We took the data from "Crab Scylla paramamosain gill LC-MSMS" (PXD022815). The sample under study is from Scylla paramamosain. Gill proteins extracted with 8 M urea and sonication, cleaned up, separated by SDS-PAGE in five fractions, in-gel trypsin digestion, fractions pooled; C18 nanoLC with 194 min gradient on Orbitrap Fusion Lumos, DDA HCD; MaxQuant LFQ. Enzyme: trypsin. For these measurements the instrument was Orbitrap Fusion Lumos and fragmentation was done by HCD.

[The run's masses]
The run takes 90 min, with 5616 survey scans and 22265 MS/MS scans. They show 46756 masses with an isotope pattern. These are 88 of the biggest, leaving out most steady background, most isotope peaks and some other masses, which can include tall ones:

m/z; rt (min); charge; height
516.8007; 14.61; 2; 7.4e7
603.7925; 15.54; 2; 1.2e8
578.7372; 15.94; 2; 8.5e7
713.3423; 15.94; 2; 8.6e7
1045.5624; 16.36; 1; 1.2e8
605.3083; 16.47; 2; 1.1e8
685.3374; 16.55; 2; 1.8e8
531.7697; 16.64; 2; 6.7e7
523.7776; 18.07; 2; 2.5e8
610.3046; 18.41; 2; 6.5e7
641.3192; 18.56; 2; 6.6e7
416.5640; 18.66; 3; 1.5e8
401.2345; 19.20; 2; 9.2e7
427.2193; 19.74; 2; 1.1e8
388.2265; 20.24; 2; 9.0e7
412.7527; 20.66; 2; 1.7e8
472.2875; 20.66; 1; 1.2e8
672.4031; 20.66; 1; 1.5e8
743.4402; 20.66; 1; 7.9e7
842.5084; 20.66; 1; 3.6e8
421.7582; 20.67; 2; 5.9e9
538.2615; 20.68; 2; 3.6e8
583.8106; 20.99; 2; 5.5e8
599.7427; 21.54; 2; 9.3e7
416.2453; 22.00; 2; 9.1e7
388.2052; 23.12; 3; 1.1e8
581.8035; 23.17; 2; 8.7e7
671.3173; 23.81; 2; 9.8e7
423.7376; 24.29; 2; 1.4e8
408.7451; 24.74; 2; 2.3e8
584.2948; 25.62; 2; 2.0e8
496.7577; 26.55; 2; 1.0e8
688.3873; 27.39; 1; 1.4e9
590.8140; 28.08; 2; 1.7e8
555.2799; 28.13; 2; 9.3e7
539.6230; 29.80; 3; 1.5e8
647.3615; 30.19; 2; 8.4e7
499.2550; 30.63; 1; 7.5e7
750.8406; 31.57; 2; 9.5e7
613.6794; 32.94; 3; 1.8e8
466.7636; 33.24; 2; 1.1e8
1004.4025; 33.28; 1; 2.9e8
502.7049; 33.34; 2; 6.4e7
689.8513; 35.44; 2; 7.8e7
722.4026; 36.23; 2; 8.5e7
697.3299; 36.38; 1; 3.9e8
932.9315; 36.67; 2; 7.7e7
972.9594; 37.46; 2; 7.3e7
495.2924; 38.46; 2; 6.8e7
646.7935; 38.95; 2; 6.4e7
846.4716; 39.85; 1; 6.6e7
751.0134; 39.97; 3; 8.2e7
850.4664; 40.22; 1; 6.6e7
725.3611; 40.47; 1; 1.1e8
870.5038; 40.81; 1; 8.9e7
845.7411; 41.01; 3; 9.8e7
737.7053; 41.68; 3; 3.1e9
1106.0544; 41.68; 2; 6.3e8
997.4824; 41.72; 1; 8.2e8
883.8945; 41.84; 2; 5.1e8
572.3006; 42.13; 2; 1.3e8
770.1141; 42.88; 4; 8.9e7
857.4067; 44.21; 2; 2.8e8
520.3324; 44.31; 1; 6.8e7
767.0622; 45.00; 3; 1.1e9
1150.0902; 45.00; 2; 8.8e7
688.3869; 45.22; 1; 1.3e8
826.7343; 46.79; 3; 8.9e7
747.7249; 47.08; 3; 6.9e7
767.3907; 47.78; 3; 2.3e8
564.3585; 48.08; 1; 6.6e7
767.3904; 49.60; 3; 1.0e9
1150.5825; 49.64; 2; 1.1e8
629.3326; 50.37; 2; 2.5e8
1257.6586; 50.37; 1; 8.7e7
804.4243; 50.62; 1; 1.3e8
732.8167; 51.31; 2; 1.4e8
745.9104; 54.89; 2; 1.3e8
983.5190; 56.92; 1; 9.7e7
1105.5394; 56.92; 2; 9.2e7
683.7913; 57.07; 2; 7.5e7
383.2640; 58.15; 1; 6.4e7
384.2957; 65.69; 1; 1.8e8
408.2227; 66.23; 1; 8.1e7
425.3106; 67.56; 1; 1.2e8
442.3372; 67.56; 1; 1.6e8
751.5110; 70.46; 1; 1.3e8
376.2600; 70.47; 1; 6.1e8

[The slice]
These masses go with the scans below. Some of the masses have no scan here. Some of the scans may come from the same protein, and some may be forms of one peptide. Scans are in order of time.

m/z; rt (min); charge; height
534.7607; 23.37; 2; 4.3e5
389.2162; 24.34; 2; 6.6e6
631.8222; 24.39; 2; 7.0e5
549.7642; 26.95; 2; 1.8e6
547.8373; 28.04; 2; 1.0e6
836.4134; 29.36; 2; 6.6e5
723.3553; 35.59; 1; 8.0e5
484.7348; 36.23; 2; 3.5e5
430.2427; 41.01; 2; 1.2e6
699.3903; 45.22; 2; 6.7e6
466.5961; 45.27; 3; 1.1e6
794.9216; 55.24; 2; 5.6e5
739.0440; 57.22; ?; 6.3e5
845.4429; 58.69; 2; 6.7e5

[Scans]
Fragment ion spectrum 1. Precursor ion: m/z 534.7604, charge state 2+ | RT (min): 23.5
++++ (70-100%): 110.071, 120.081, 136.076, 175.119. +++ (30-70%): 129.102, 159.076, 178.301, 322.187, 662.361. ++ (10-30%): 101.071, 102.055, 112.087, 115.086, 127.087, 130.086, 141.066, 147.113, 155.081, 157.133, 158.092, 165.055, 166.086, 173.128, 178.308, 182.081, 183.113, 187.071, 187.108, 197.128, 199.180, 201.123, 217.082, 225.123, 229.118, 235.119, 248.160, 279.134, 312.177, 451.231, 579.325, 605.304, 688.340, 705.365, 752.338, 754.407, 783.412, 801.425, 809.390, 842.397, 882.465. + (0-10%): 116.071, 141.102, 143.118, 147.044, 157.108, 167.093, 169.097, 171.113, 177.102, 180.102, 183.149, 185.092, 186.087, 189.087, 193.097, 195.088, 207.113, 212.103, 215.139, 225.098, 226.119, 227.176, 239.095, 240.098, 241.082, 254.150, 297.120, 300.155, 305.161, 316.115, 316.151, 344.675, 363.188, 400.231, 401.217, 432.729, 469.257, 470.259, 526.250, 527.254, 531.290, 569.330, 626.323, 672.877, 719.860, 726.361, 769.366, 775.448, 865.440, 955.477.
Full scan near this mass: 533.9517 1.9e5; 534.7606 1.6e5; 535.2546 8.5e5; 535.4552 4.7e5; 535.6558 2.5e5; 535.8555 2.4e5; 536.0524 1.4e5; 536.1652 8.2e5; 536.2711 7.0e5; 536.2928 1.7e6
Match: DAIM[Oxidation]K[Carbamyl]EFR
Posterior probability: 0.90
Next best: n/a
Annotated peaks: {"imm. E": 102.055, "imm. R-NH3": 112.087, "imm. F": 120.081, "y1-H2O": 157.108, "y1-NH3": 158.092, "a2": 159.076, "y1": 175.119, "b2": 187.071, "b3": 300.155, "y2-NH3": 305.161, "y2": 322.187, "y3": 451.231, "precursor-NH3 2+": 526.250, "y4-NH3": 605.304, "y5-CH4SO": 705.365, "y5-NH3": 752.338, "y5": 769.366}

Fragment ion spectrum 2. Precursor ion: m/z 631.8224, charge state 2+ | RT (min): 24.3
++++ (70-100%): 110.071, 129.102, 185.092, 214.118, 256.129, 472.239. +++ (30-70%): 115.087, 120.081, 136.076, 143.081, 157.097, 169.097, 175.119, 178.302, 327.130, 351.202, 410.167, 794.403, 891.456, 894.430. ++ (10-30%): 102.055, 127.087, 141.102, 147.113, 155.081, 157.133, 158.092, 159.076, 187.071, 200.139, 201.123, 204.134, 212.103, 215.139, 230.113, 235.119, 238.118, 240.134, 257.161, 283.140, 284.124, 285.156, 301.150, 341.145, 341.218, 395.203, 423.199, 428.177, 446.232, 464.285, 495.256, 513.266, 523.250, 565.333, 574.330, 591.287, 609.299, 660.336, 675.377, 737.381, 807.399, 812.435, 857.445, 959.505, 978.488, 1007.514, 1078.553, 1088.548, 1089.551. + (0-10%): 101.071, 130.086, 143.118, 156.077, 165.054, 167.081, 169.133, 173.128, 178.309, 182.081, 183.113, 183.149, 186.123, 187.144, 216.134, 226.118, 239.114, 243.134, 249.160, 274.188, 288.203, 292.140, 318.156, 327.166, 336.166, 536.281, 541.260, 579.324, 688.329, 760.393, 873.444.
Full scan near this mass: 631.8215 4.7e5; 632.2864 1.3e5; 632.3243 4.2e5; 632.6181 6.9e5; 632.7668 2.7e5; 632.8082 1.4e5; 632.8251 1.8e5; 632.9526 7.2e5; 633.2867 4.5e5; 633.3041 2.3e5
Match: AAAASPGGDTIFGK
Posterior probability: 0.99
Next best: n/a
Annotated peaks: {"a2": 115.087, "imm. F": 120.081, "y1-H2O": 129.102, "y1-NH3": 130.086, "b2": 143.081, "y1": 147.113, "a3": 186.123, "y2": 204.134, "int. PGG": 212.103, "b3": 214.118, "int. AAS": 230.113, "int. ASP-H2O": 238.118, "int. ASP": 256.129, "a4": 257.161, "b4": 285.156, "int. AAAS": 301.150, "int. PGGD": 327.130, "int. AASP": 327.166, "y3": 351.202, "int. PGGDT": 428.177, "y9 2+": 446.232, "y4": 464.285, "int. PGGDTI": 541.260, "y5": 565.333, "y7": 737.381, "y8": 794.403, "y9-H2O": 873.444, "y9": 891.456, "b11-H2O": 894.430, "y10": 978.488}

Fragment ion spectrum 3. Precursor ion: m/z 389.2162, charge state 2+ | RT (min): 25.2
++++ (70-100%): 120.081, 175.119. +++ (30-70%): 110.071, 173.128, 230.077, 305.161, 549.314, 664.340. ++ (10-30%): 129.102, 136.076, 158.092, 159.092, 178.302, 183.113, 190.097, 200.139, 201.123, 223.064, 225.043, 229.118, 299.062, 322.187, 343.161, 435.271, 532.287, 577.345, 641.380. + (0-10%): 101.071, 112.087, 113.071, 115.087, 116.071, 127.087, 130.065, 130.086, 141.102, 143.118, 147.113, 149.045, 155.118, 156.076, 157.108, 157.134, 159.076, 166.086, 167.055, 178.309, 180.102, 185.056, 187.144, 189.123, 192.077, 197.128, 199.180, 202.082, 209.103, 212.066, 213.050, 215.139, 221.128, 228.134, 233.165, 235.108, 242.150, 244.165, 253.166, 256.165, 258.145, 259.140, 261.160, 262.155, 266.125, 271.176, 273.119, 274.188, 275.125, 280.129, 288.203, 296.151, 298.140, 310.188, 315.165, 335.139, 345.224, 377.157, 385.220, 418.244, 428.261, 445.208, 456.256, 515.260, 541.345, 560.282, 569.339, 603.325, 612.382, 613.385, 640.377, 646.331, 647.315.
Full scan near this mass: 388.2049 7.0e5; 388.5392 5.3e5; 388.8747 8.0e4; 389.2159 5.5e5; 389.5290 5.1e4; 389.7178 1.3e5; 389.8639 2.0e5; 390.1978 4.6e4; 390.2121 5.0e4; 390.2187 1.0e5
Match: no reliable match

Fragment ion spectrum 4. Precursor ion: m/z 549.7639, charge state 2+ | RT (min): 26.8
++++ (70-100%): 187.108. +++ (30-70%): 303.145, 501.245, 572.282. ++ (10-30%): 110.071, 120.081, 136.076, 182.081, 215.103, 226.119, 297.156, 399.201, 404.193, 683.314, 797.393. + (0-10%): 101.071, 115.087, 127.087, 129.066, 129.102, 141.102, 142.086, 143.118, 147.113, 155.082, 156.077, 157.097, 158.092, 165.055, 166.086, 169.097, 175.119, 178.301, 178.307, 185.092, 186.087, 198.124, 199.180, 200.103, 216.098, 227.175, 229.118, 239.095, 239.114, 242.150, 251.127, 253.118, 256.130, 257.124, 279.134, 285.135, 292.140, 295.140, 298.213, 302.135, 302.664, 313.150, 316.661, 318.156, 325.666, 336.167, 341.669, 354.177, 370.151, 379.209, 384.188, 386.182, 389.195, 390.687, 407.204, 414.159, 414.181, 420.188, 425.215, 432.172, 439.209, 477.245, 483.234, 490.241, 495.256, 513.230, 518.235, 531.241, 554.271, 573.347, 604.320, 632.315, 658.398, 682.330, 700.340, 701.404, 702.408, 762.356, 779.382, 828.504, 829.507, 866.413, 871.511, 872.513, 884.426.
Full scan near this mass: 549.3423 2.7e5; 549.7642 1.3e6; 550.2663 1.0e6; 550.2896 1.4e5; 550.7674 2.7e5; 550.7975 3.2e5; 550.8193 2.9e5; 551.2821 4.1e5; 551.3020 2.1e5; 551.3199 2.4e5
Match: DVSPQAPTHF
Posterior probability: 0.99
Next best: n/a
Annotated peaks: {"imm. Q": 101.071, "imm. H": 110.071, "imm. F": 120.081, "int. AP-CO": 141.102, "int. SP-CO": 157.097, "y1": 166.086, "int. AP": 169.097, "int. SP": 185.092, "a2": 187.108, "int. PQ-CO": 198.124, "int. QA": 200.103, "b2": 215.103, "int. PQ": 226.119, "int. TH": 239.114, "y2-H2O": 285.135, "int. SPQ-H2O": 295.140, "int. PQA": 297.156, "b3": 302.135, "y2": 303.145, "int. SPQ": 313.150, "int. PTH-H2O": 318.156, "int. PTH": 336.167, "y6-H2O 2+": 341.669, "int. SPQA": 384.188, "y3-H2O": 386.182, "y7-NH3 2+": 390.687, "y7 2+": 399.201, "y3": 404.193, "int. APTH": 407.204, "y4-H2O": 483.234, "int. PQAPT": 495.256, "y4": 501.245, "y5-H2O": 554.271, "y5": 572.282, "int. PQAPTH": 632.315, "y6-H2O": 682.330, "y6-NH3": 683.314, "y6": 700.340, "y7-H2O": 779.382, "y7": 797.393, "y8-H2O": 866.413, "y8": 884.426}

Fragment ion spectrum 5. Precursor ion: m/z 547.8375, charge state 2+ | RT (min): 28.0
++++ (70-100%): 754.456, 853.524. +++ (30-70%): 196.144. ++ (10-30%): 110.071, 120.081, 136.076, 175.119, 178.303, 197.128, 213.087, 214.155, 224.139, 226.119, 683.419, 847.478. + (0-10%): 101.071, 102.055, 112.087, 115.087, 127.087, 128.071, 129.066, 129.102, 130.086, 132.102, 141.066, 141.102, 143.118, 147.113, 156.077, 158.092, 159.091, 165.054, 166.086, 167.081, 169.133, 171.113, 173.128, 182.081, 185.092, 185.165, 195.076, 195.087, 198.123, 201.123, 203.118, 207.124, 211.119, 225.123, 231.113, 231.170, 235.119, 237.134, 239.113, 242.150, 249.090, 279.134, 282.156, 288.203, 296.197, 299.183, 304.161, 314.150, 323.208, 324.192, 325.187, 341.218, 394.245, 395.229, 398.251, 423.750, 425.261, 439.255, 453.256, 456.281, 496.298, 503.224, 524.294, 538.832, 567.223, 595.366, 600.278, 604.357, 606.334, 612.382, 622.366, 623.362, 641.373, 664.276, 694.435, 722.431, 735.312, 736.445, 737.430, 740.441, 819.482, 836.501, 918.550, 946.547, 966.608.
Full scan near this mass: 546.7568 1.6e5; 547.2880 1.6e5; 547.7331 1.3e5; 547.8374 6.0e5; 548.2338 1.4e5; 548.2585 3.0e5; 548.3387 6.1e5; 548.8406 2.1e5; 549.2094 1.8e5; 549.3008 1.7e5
Match: QLVAARPQVL
Posterior probability: 0.99
Next best: n/a
Annotated peaks: {"a1": 101.071, "imm. R-NH3": 112.087, "y1": 132.102, "int. VA-CO": 143.118, "int. VA": 171.113, "int. PQ-CO": 198.123, "a2": 214.155, "b2-H2O": 224.139, "b2-NH3": 225.123, "int. PQ": 226.119, "y2": 231.170, "b2": 242.150, "int. AAR": 299.183, "b3-H2O": 323.208, "b3-NH3": 324.192, "int. PQV": 325.187, "b3": 341.218, "b4-H2O": 394.245, "b4-NH3": 395.229, "int. VAAR": 398.251, "b8-H2O 2+": 423.750, "y4-NH3": 439.255, "int. ARPQ": 453.256, "y4": 456.281, "precursor-H2O 2+": 538.832, "y5": 612.382, "b6-NH3": 622.366, "y6": 683.419, "b7": 736.445, "y7-NH3": 737.430, "y7": 754.456, "y8-NH3": 836.501, "b8-NH3": 847.478, "y8": 853.524, "b9-NH3": 946.547, "y9": 966.608}

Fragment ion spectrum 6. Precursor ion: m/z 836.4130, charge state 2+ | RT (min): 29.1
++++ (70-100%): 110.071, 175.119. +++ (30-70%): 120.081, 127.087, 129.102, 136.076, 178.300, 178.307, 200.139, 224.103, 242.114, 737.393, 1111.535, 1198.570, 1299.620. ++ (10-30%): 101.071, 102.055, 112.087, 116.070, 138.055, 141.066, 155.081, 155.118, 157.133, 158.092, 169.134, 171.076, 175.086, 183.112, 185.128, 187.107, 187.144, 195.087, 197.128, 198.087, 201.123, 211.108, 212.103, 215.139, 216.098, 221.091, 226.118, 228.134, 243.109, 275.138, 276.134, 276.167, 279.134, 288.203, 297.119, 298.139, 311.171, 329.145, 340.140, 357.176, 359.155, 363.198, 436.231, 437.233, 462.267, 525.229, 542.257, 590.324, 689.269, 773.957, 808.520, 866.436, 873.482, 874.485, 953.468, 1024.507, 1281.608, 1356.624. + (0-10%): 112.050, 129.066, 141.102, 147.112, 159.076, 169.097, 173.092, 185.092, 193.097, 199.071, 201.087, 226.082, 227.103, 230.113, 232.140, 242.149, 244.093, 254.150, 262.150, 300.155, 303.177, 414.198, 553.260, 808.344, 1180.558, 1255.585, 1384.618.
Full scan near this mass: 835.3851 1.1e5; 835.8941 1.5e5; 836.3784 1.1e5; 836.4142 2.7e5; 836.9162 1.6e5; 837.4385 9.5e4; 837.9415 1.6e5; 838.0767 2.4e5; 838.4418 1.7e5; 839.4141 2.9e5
Match: ASTLTSSASEFQVTSR
Posterior probability: 0.99
Next best: n/a
Annotated peaks: {"imm. Q": 101.071, "imm. E": 102.055, "imm. R-NH3": 112.087, "imm. F": 120.081, "b2-H2O": 141.066, "y1-NH3": 158.092, "b2": 159.076, "y1": 175.119, "b3-H2O": 242.114, "y2": 262.150, "y3": 363.198, "y4": 462.267, "y5": 590.324, "y6": 737.393, "y7": 866.436, "y8": 953.468, "y9": 1024.507, "y10": 1111.535, "y11-H2O": 1180.558, "y11": 1198.570, "y12-H2O": 1281.608, "y12": 1299.620}

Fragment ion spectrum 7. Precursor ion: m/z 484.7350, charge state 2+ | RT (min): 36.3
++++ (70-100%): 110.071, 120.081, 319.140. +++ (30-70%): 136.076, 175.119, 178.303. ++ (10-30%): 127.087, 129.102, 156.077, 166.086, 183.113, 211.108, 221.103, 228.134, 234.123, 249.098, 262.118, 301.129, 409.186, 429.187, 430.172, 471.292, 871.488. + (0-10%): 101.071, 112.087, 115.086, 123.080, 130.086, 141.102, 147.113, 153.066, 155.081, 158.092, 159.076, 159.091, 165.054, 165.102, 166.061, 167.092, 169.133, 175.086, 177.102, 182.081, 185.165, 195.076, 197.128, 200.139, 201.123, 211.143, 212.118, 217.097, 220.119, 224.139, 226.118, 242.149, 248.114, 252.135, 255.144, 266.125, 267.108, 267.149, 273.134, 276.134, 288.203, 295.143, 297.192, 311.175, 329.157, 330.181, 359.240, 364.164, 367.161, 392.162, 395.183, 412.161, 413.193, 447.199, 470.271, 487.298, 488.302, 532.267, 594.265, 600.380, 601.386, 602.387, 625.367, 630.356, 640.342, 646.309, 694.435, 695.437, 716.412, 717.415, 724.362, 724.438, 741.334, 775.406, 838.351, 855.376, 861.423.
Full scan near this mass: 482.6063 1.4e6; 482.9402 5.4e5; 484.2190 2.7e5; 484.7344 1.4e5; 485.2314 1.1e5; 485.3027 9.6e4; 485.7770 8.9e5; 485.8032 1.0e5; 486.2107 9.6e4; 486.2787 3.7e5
Match: INFFQHY
Posterior probability: 0.99
Next best: n/a
Annotated peaks: {"imm. Q": 101.071, "imm. H": 110.071, "imm. F": 120.081, "imm. Y": 136.076, "y1": 182.081, "a2": 200.139, "b2-NH3": 211.108, "b2": 228.134, "y2-H2O": 301.129, "y2": 319.140, "int. NFF": 409.186, "int. FQH": 413.193, "y3-H2O": 429.187, "y3-NH3": 430.172, "y3": 447.199, "y4": 594.265, "y5": 741.334, "y6-NH3": 838.351, "y6": 855.376}

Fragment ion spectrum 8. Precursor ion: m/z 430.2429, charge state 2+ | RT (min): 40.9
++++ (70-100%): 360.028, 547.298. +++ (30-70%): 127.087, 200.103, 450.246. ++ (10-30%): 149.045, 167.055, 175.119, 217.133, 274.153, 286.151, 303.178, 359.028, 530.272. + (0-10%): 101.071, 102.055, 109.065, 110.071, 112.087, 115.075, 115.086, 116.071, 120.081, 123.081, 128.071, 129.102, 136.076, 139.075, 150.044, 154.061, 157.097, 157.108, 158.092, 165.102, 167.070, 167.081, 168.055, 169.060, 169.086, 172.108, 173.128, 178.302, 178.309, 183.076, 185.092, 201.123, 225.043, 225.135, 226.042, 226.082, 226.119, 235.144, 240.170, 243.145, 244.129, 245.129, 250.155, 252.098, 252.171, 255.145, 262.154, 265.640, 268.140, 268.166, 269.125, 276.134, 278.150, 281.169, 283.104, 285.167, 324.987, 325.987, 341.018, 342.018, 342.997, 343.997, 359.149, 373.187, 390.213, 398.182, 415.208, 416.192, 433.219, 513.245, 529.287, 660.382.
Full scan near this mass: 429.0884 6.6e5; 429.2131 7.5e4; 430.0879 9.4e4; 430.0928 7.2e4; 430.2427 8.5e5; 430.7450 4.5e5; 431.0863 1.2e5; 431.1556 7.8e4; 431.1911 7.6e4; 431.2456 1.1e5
Match: AQIPFAGR
Posterior probability: 0.85
Next best: n/a
Annotated peaks: {"imm. Q": 101.071, "imm. R-NH3": 112.087, "imm. F": 120.081, "y1-H2O": 157.108, "y1-NH3": 158.092, "a2": 172.108, "y1": 175.119, "b2-NH3": 183.076, "b2": 200.103, "int. PF-CO": 217.133, "int. PF": 245.129, "y5-NH3 2+": 265.640, "y5 2+": 274.153, "int. FAG": 276.134, "y3-H2O": 285.167, "y3-NH3": 286.151, "y3": 303.178, "int. PFAG": 373.187, "y4-NH3": 433.219, "y4": 450.246, "y5-NH3": 530.272, "y5": 547.298, "y6": 660.382}

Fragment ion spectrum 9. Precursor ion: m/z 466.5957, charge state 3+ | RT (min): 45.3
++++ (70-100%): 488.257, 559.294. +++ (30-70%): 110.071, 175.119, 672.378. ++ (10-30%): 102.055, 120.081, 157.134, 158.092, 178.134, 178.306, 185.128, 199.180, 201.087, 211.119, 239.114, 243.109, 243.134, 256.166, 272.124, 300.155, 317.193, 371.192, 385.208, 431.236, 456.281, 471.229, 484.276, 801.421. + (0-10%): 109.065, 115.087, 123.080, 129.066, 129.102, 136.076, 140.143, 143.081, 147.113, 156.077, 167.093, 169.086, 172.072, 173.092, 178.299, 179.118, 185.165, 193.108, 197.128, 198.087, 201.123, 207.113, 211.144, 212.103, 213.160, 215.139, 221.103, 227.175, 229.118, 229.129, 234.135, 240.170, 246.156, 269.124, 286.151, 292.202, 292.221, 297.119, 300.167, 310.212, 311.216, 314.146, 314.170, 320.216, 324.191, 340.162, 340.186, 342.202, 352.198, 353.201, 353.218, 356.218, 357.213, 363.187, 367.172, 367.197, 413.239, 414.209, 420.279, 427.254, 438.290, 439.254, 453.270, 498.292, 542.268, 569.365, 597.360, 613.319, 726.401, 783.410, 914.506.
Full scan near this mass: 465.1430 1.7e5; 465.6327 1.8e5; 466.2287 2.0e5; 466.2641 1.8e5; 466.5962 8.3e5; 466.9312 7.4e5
Match: LAAEVLELAGNAAR
Posterior probability: 0.99
Next best: n/a
Annotated peaks: {"imm. E": 102.055, "int. AA-CO": 115.087, "int. AG": 129.066, "int. AA": 143.081, "a2": 157.134, "y1-NH3": 158.092, "int. GN": 172.072, "int. AE-CO": 173.092, "y1": 175.119, "b2": 185.128, "int. VL-CO": 185.165, "int. AE": 201.087, "int. EV-CO": 201.123, "int. VL": 213.160, "int. LE-CO": 215.139, "int. EV": 229.118, "y2-NH3": 229.129, "int. AGN": 243.109, "int. LE": 243.134, "y2": 246.156, "b3": 256.166, "int. AAE": 272.124, "int. AEV": 300.155, "y3-NH3": 300.167, "int. AGNA": 314.146, "int. ELA": 314.170, "y3": 317.193, "int. EVL-H2O": 324.191, "int. EVL": 342.202, "int. LEL": 356.218, "a4": 357.213, "b4-H2O": 367.197, "int. AAEV": 371.192, "b4": 385.208, "int. AEVL": 413.239, "y4-NH3": 414.209, "int. LELA": 427.254, "y4": 431.236, "a5": 456.281, "y5-NH3": 471.229, "b5": 484.276, "y5": 488.257, "y6-NH3": 542.268, "y6": 559.294, "a6": 569.365, "b6": 597.360, "y7": 672.378, "b7": 726.401, "y8-H2O": 783.410, "y8": 801.421, "y9": 914.506}

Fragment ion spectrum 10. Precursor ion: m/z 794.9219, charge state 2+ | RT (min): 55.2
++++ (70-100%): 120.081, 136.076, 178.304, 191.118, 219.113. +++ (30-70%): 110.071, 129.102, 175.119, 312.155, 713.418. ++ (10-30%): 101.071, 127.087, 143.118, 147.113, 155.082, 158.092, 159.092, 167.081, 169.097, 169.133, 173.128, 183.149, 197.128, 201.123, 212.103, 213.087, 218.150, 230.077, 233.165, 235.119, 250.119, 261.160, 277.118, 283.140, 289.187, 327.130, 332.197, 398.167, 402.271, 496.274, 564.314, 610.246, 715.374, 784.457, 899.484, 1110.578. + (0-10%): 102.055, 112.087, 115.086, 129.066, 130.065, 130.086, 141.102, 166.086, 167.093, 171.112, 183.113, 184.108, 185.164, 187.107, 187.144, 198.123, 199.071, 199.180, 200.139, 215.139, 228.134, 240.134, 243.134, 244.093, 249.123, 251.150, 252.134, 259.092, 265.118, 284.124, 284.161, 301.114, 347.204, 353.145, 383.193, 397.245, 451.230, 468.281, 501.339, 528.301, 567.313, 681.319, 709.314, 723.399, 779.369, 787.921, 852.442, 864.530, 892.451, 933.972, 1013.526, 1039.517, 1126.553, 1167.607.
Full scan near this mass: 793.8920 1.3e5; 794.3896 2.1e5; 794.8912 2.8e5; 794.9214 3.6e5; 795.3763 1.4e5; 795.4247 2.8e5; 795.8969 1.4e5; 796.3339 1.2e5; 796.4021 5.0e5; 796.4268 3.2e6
Match: AFIFPNDAPDVLAAK
Posterior probability: 0.99
Next best: n/a
Annotated peaks: {"imm. F": 120.081, "y1-H2O": 129.102, "y1-NH3": 130.086, "y1": 147.113, "a2": 191.118, "y2-H2O": 200.139, "y2-NH3": 201.123, "y2": 218.150, "b2": 219.113, "int. DAP": 284.124, "y3": 289.187, "int. NDA": 301.114, "int. PDV": 312.155, "int. PND": 327.130, "b3": 332.197, "int. APDV": 383.193, "int. PNDA": 398.167, "y4": 402.271, "int. PDVLA": 496.274, "y5": 501.339, "int. PDVLAA": 567.313, "int. PNDAPD": 610.246, "y7": 713.418, "y8": 784.457, "y9": 899.484, "y10": 1013.526, "y11": 1110.578}

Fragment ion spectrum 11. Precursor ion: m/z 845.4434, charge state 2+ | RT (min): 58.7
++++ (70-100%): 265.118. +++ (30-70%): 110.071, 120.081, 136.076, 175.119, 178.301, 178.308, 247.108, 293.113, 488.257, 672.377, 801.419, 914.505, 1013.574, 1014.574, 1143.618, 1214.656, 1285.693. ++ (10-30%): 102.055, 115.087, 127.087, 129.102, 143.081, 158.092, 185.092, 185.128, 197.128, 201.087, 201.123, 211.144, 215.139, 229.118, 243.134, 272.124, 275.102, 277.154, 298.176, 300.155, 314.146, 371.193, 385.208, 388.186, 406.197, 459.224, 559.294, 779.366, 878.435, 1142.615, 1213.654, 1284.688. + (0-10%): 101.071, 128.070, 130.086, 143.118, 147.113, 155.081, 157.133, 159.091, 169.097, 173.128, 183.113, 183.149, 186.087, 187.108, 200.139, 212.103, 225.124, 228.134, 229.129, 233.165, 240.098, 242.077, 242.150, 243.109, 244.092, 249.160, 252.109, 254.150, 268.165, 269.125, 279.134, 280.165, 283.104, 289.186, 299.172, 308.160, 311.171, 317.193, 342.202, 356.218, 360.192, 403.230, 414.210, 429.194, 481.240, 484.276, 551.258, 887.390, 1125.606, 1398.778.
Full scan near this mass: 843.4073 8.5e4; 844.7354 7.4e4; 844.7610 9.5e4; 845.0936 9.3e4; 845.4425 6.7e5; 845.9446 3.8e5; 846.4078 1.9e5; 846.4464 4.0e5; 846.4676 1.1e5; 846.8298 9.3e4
Relative to scan 9, the neutral mass is about 292.11 Da heavier. The peaks in common include that scan's y1, y3, y5, y6, y7, y8 and y9.
Match: EYLAAEVLELAGNAAR
Posterior probability: 0.99
Next best: n/a
Annotated peaks: {"a1": 102.055, "imm. Y": 136.076, "y1-NH3": 158.092, "y1": 175.119, "y2-NH3": 229.129, "int. LAG": 242.150, "int. AGN": 243.109, "a2": 265.118, "int. AAE": 272.124, "b2-H2O": 275.102, "b2": 293.113, "int. AEV": 300.155, "int. AGNA": 314.146, "y3": 317.193, "int. EVL": 342.202, "int. LEL": 356.218, "int. AAEV": 371.193, "int. LAAE": 385.208, "b3-H2O": 388.186, "b3": 406.197, "y4-NH3": 414.210, "b4-H2O": 459.224, "y5": 488.257, "y6": 559.294, "y7": 672.377, "y8": 801.419, "y9": 914.505, "y10": 1013.574, "y10 isotope": 1014.574, "y11": 1142.615, "y12": 1213.654, "y13": 1284.688}

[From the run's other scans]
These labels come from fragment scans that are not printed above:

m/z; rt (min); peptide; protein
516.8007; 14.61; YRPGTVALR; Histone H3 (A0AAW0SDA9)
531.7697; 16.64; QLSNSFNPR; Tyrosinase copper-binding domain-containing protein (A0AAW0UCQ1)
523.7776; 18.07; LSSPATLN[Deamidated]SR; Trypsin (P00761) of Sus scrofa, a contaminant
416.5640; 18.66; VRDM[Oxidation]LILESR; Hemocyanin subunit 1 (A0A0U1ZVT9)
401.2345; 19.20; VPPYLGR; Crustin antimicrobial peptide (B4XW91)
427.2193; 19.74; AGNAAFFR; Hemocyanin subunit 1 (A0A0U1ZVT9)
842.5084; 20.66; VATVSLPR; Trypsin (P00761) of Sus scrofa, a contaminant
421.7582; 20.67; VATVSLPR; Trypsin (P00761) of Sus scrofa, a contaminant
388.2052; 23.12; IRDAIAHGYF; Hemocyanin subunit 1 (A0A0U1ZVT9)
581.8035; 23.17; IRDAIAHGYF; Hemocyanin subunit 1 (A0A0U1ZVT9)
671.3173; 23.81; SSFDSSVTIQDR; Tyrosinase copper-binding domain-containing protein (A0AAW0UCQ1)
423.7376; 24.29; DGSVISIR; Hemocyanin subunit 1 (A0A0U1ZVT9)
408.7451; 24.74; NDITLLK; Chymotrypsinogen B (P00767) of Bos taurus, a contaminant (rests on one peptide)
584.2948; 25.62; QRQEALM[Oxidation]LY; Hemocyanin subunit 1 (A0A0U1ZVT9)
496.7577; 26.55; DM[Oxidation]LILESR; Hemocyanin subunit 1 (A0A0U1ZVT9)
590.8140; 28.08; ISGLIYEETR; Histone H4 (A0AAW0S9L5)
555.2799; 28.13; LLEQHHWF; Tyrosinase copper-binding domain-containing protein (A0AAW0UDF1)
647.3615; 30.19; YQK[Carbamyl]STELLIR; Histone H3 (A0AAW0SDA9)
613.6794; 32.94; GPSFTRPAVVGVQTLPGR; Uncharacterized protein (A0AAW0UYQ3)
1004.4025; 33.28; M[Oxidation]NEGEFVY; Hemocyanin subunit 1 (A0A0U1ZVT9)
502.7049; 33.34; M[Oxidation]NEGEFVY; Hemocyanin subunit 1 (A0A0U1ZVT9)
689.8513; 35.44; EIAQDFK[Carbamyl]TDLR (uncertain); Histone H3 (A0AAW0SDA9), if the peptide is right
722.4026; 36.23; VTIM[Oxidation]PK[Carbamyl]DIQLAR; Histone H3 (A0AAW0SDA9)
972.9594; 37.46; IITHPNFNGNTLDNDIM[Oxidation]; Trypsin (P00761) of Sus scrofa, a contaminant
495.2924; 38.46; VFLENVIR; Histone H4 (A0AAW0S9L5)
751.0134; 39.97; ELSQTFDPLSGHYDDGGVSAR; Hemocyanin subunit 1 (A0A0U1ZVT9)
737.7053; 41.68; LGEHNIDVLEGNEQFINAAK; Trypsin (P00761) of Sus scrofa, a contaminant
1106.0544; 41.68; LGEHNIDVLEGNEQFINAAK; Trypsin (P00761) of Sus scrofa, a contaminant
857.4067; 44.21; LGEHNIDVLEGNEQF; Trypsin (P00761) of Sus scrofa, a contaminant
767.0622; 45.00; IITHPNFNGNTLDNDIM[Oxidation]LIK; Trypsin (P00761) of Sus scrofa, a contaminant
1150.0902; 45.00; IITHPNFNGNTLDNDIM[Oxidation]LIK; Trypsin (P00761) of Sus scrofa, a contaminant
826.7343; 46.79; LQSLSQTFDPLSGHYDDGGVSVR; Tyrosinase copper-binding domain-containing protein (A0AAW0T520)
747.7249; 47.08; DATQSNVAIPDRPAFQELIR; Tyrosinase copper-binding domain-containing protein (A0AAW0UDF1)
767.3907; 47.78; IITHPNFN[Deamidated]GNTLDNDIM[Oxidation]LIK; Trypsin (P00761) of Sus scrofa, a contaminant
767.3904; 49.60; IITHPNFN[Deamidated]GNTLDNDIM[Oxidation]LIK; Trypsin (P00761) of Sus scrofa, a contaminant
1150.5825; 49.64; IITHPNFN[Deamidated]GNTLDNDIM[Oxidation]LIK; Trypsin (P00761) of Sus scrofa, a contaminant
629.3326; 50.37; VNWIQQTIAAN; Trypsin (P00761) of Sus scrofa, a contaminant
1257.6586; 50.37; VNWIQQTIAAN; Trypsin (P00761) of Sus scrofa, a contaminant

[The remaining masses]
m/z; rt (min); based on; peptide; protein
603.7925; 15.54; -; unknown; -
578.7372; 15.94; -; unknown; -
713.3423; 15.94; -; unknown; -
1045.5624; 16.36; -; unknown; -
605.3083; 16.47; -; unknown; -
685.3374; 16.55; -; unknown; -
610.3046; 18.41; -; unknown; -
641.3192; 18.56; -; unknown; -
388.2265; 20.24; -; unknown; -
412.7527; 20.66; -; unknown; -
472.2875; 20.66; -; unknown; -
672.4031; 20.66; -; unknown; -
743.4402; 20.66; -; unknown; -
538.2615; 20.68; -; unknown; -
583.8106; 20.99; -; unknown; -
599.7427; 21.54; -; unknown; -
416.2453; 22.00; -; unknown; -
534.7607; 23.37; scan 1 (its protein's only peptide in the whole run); DAIM[Oxidation]K[Carbamyl]EFR; RNA helicase (A0AAW0TVV4) (rests on one peptide)
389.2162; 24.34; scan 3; unknown; -
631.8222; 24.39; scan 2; AAAASPGGDTIFGK; HIT domain-containing protein (A0AAW0SRM6)
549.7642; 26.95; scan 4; DVSPQAPTHF; HIT domain-containing protein (A0AAW0SRM6)
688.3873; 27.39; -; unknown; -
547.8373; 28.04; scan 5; QLVAARPQVL; Methyl-accepting transducer domain-containing protein (A0AAW0UK62)
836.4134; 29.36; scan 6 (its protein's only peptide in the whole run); ASTLTSSASEFQVTSR; V-SNARE coiled-coil homology domain-containing protein (A0AAW0UXC9) (rests on one peptide)
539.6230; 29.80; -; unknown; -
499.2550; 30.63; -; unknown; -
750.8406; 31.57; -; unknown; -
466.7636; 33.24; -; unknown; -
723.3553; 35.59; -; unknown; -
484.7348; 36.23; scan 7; INFFQHY; Methyl-accepting transducer domain-containing protein (A0AAW0UK62)
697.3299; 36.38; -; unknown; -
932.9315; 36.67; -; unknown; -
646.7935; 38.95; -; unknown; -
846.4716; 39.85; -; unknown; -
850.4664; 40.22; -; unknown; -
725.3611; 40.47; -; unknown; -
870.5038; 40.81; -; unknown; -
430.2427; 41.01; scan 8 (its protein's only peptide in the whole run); AQIPFAGR; CS domain-containing protein (A0AAW0TTM1) (rests on one peptide)
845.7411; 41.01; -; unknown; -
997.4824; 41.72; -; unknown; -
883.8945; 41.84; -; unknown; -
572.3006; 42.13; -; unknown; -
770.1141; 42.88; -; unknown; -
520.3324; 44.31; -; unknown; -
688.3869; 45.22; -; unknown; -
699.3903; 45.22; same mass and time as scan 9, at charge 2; LAAEVLELAGNAAR; Histone H2A (A0AAW0SD18)
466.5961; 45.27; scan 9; LAAEVLELAGNAAR; Histone H2A (A0AAW0SD18)
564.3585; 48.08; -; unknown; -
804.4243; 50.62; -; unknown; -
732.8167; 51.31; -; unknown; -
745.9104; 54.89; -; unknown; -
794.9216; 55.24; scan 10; AFIFPNDAPDVLAAK; Methyl-accepting transducer domain-containing protein (A0AAW0UK62)
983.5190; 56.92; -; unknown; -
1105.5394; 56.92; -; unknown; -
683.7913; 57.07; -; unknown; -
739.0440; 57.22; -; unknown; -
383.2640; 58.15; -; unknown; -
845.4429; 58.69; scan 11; EYLAAEVLELAGNAAR; Histone H2A (A0AAW0SD18)
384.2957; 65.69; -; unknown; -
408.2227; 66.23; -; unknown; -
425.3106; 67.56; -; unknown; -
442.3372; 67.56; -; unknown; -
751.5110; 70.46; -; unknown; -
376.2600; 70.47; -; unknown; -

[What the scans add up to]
- Scans 2 and 4: 2 peptides of HIT domain-containing protein (O3P69_018752, A0AAW0SRM6). These scans cover residues 36-49 and 71-80 of its 154 residues.
- Scans 5, 7 and 10: 3 peptides of Methyl-accepting transducer domain-containing protein (O3P69_003303, A0AAW0UK62). These scans cover residues 683-692 and 754-775 of its 786 residues.
- Scans 9 and 11: 2 peptides of Histone H2A (O3P69_012350, A0AAW0SD18). These scans cover residues 79-94 of its 145 residues.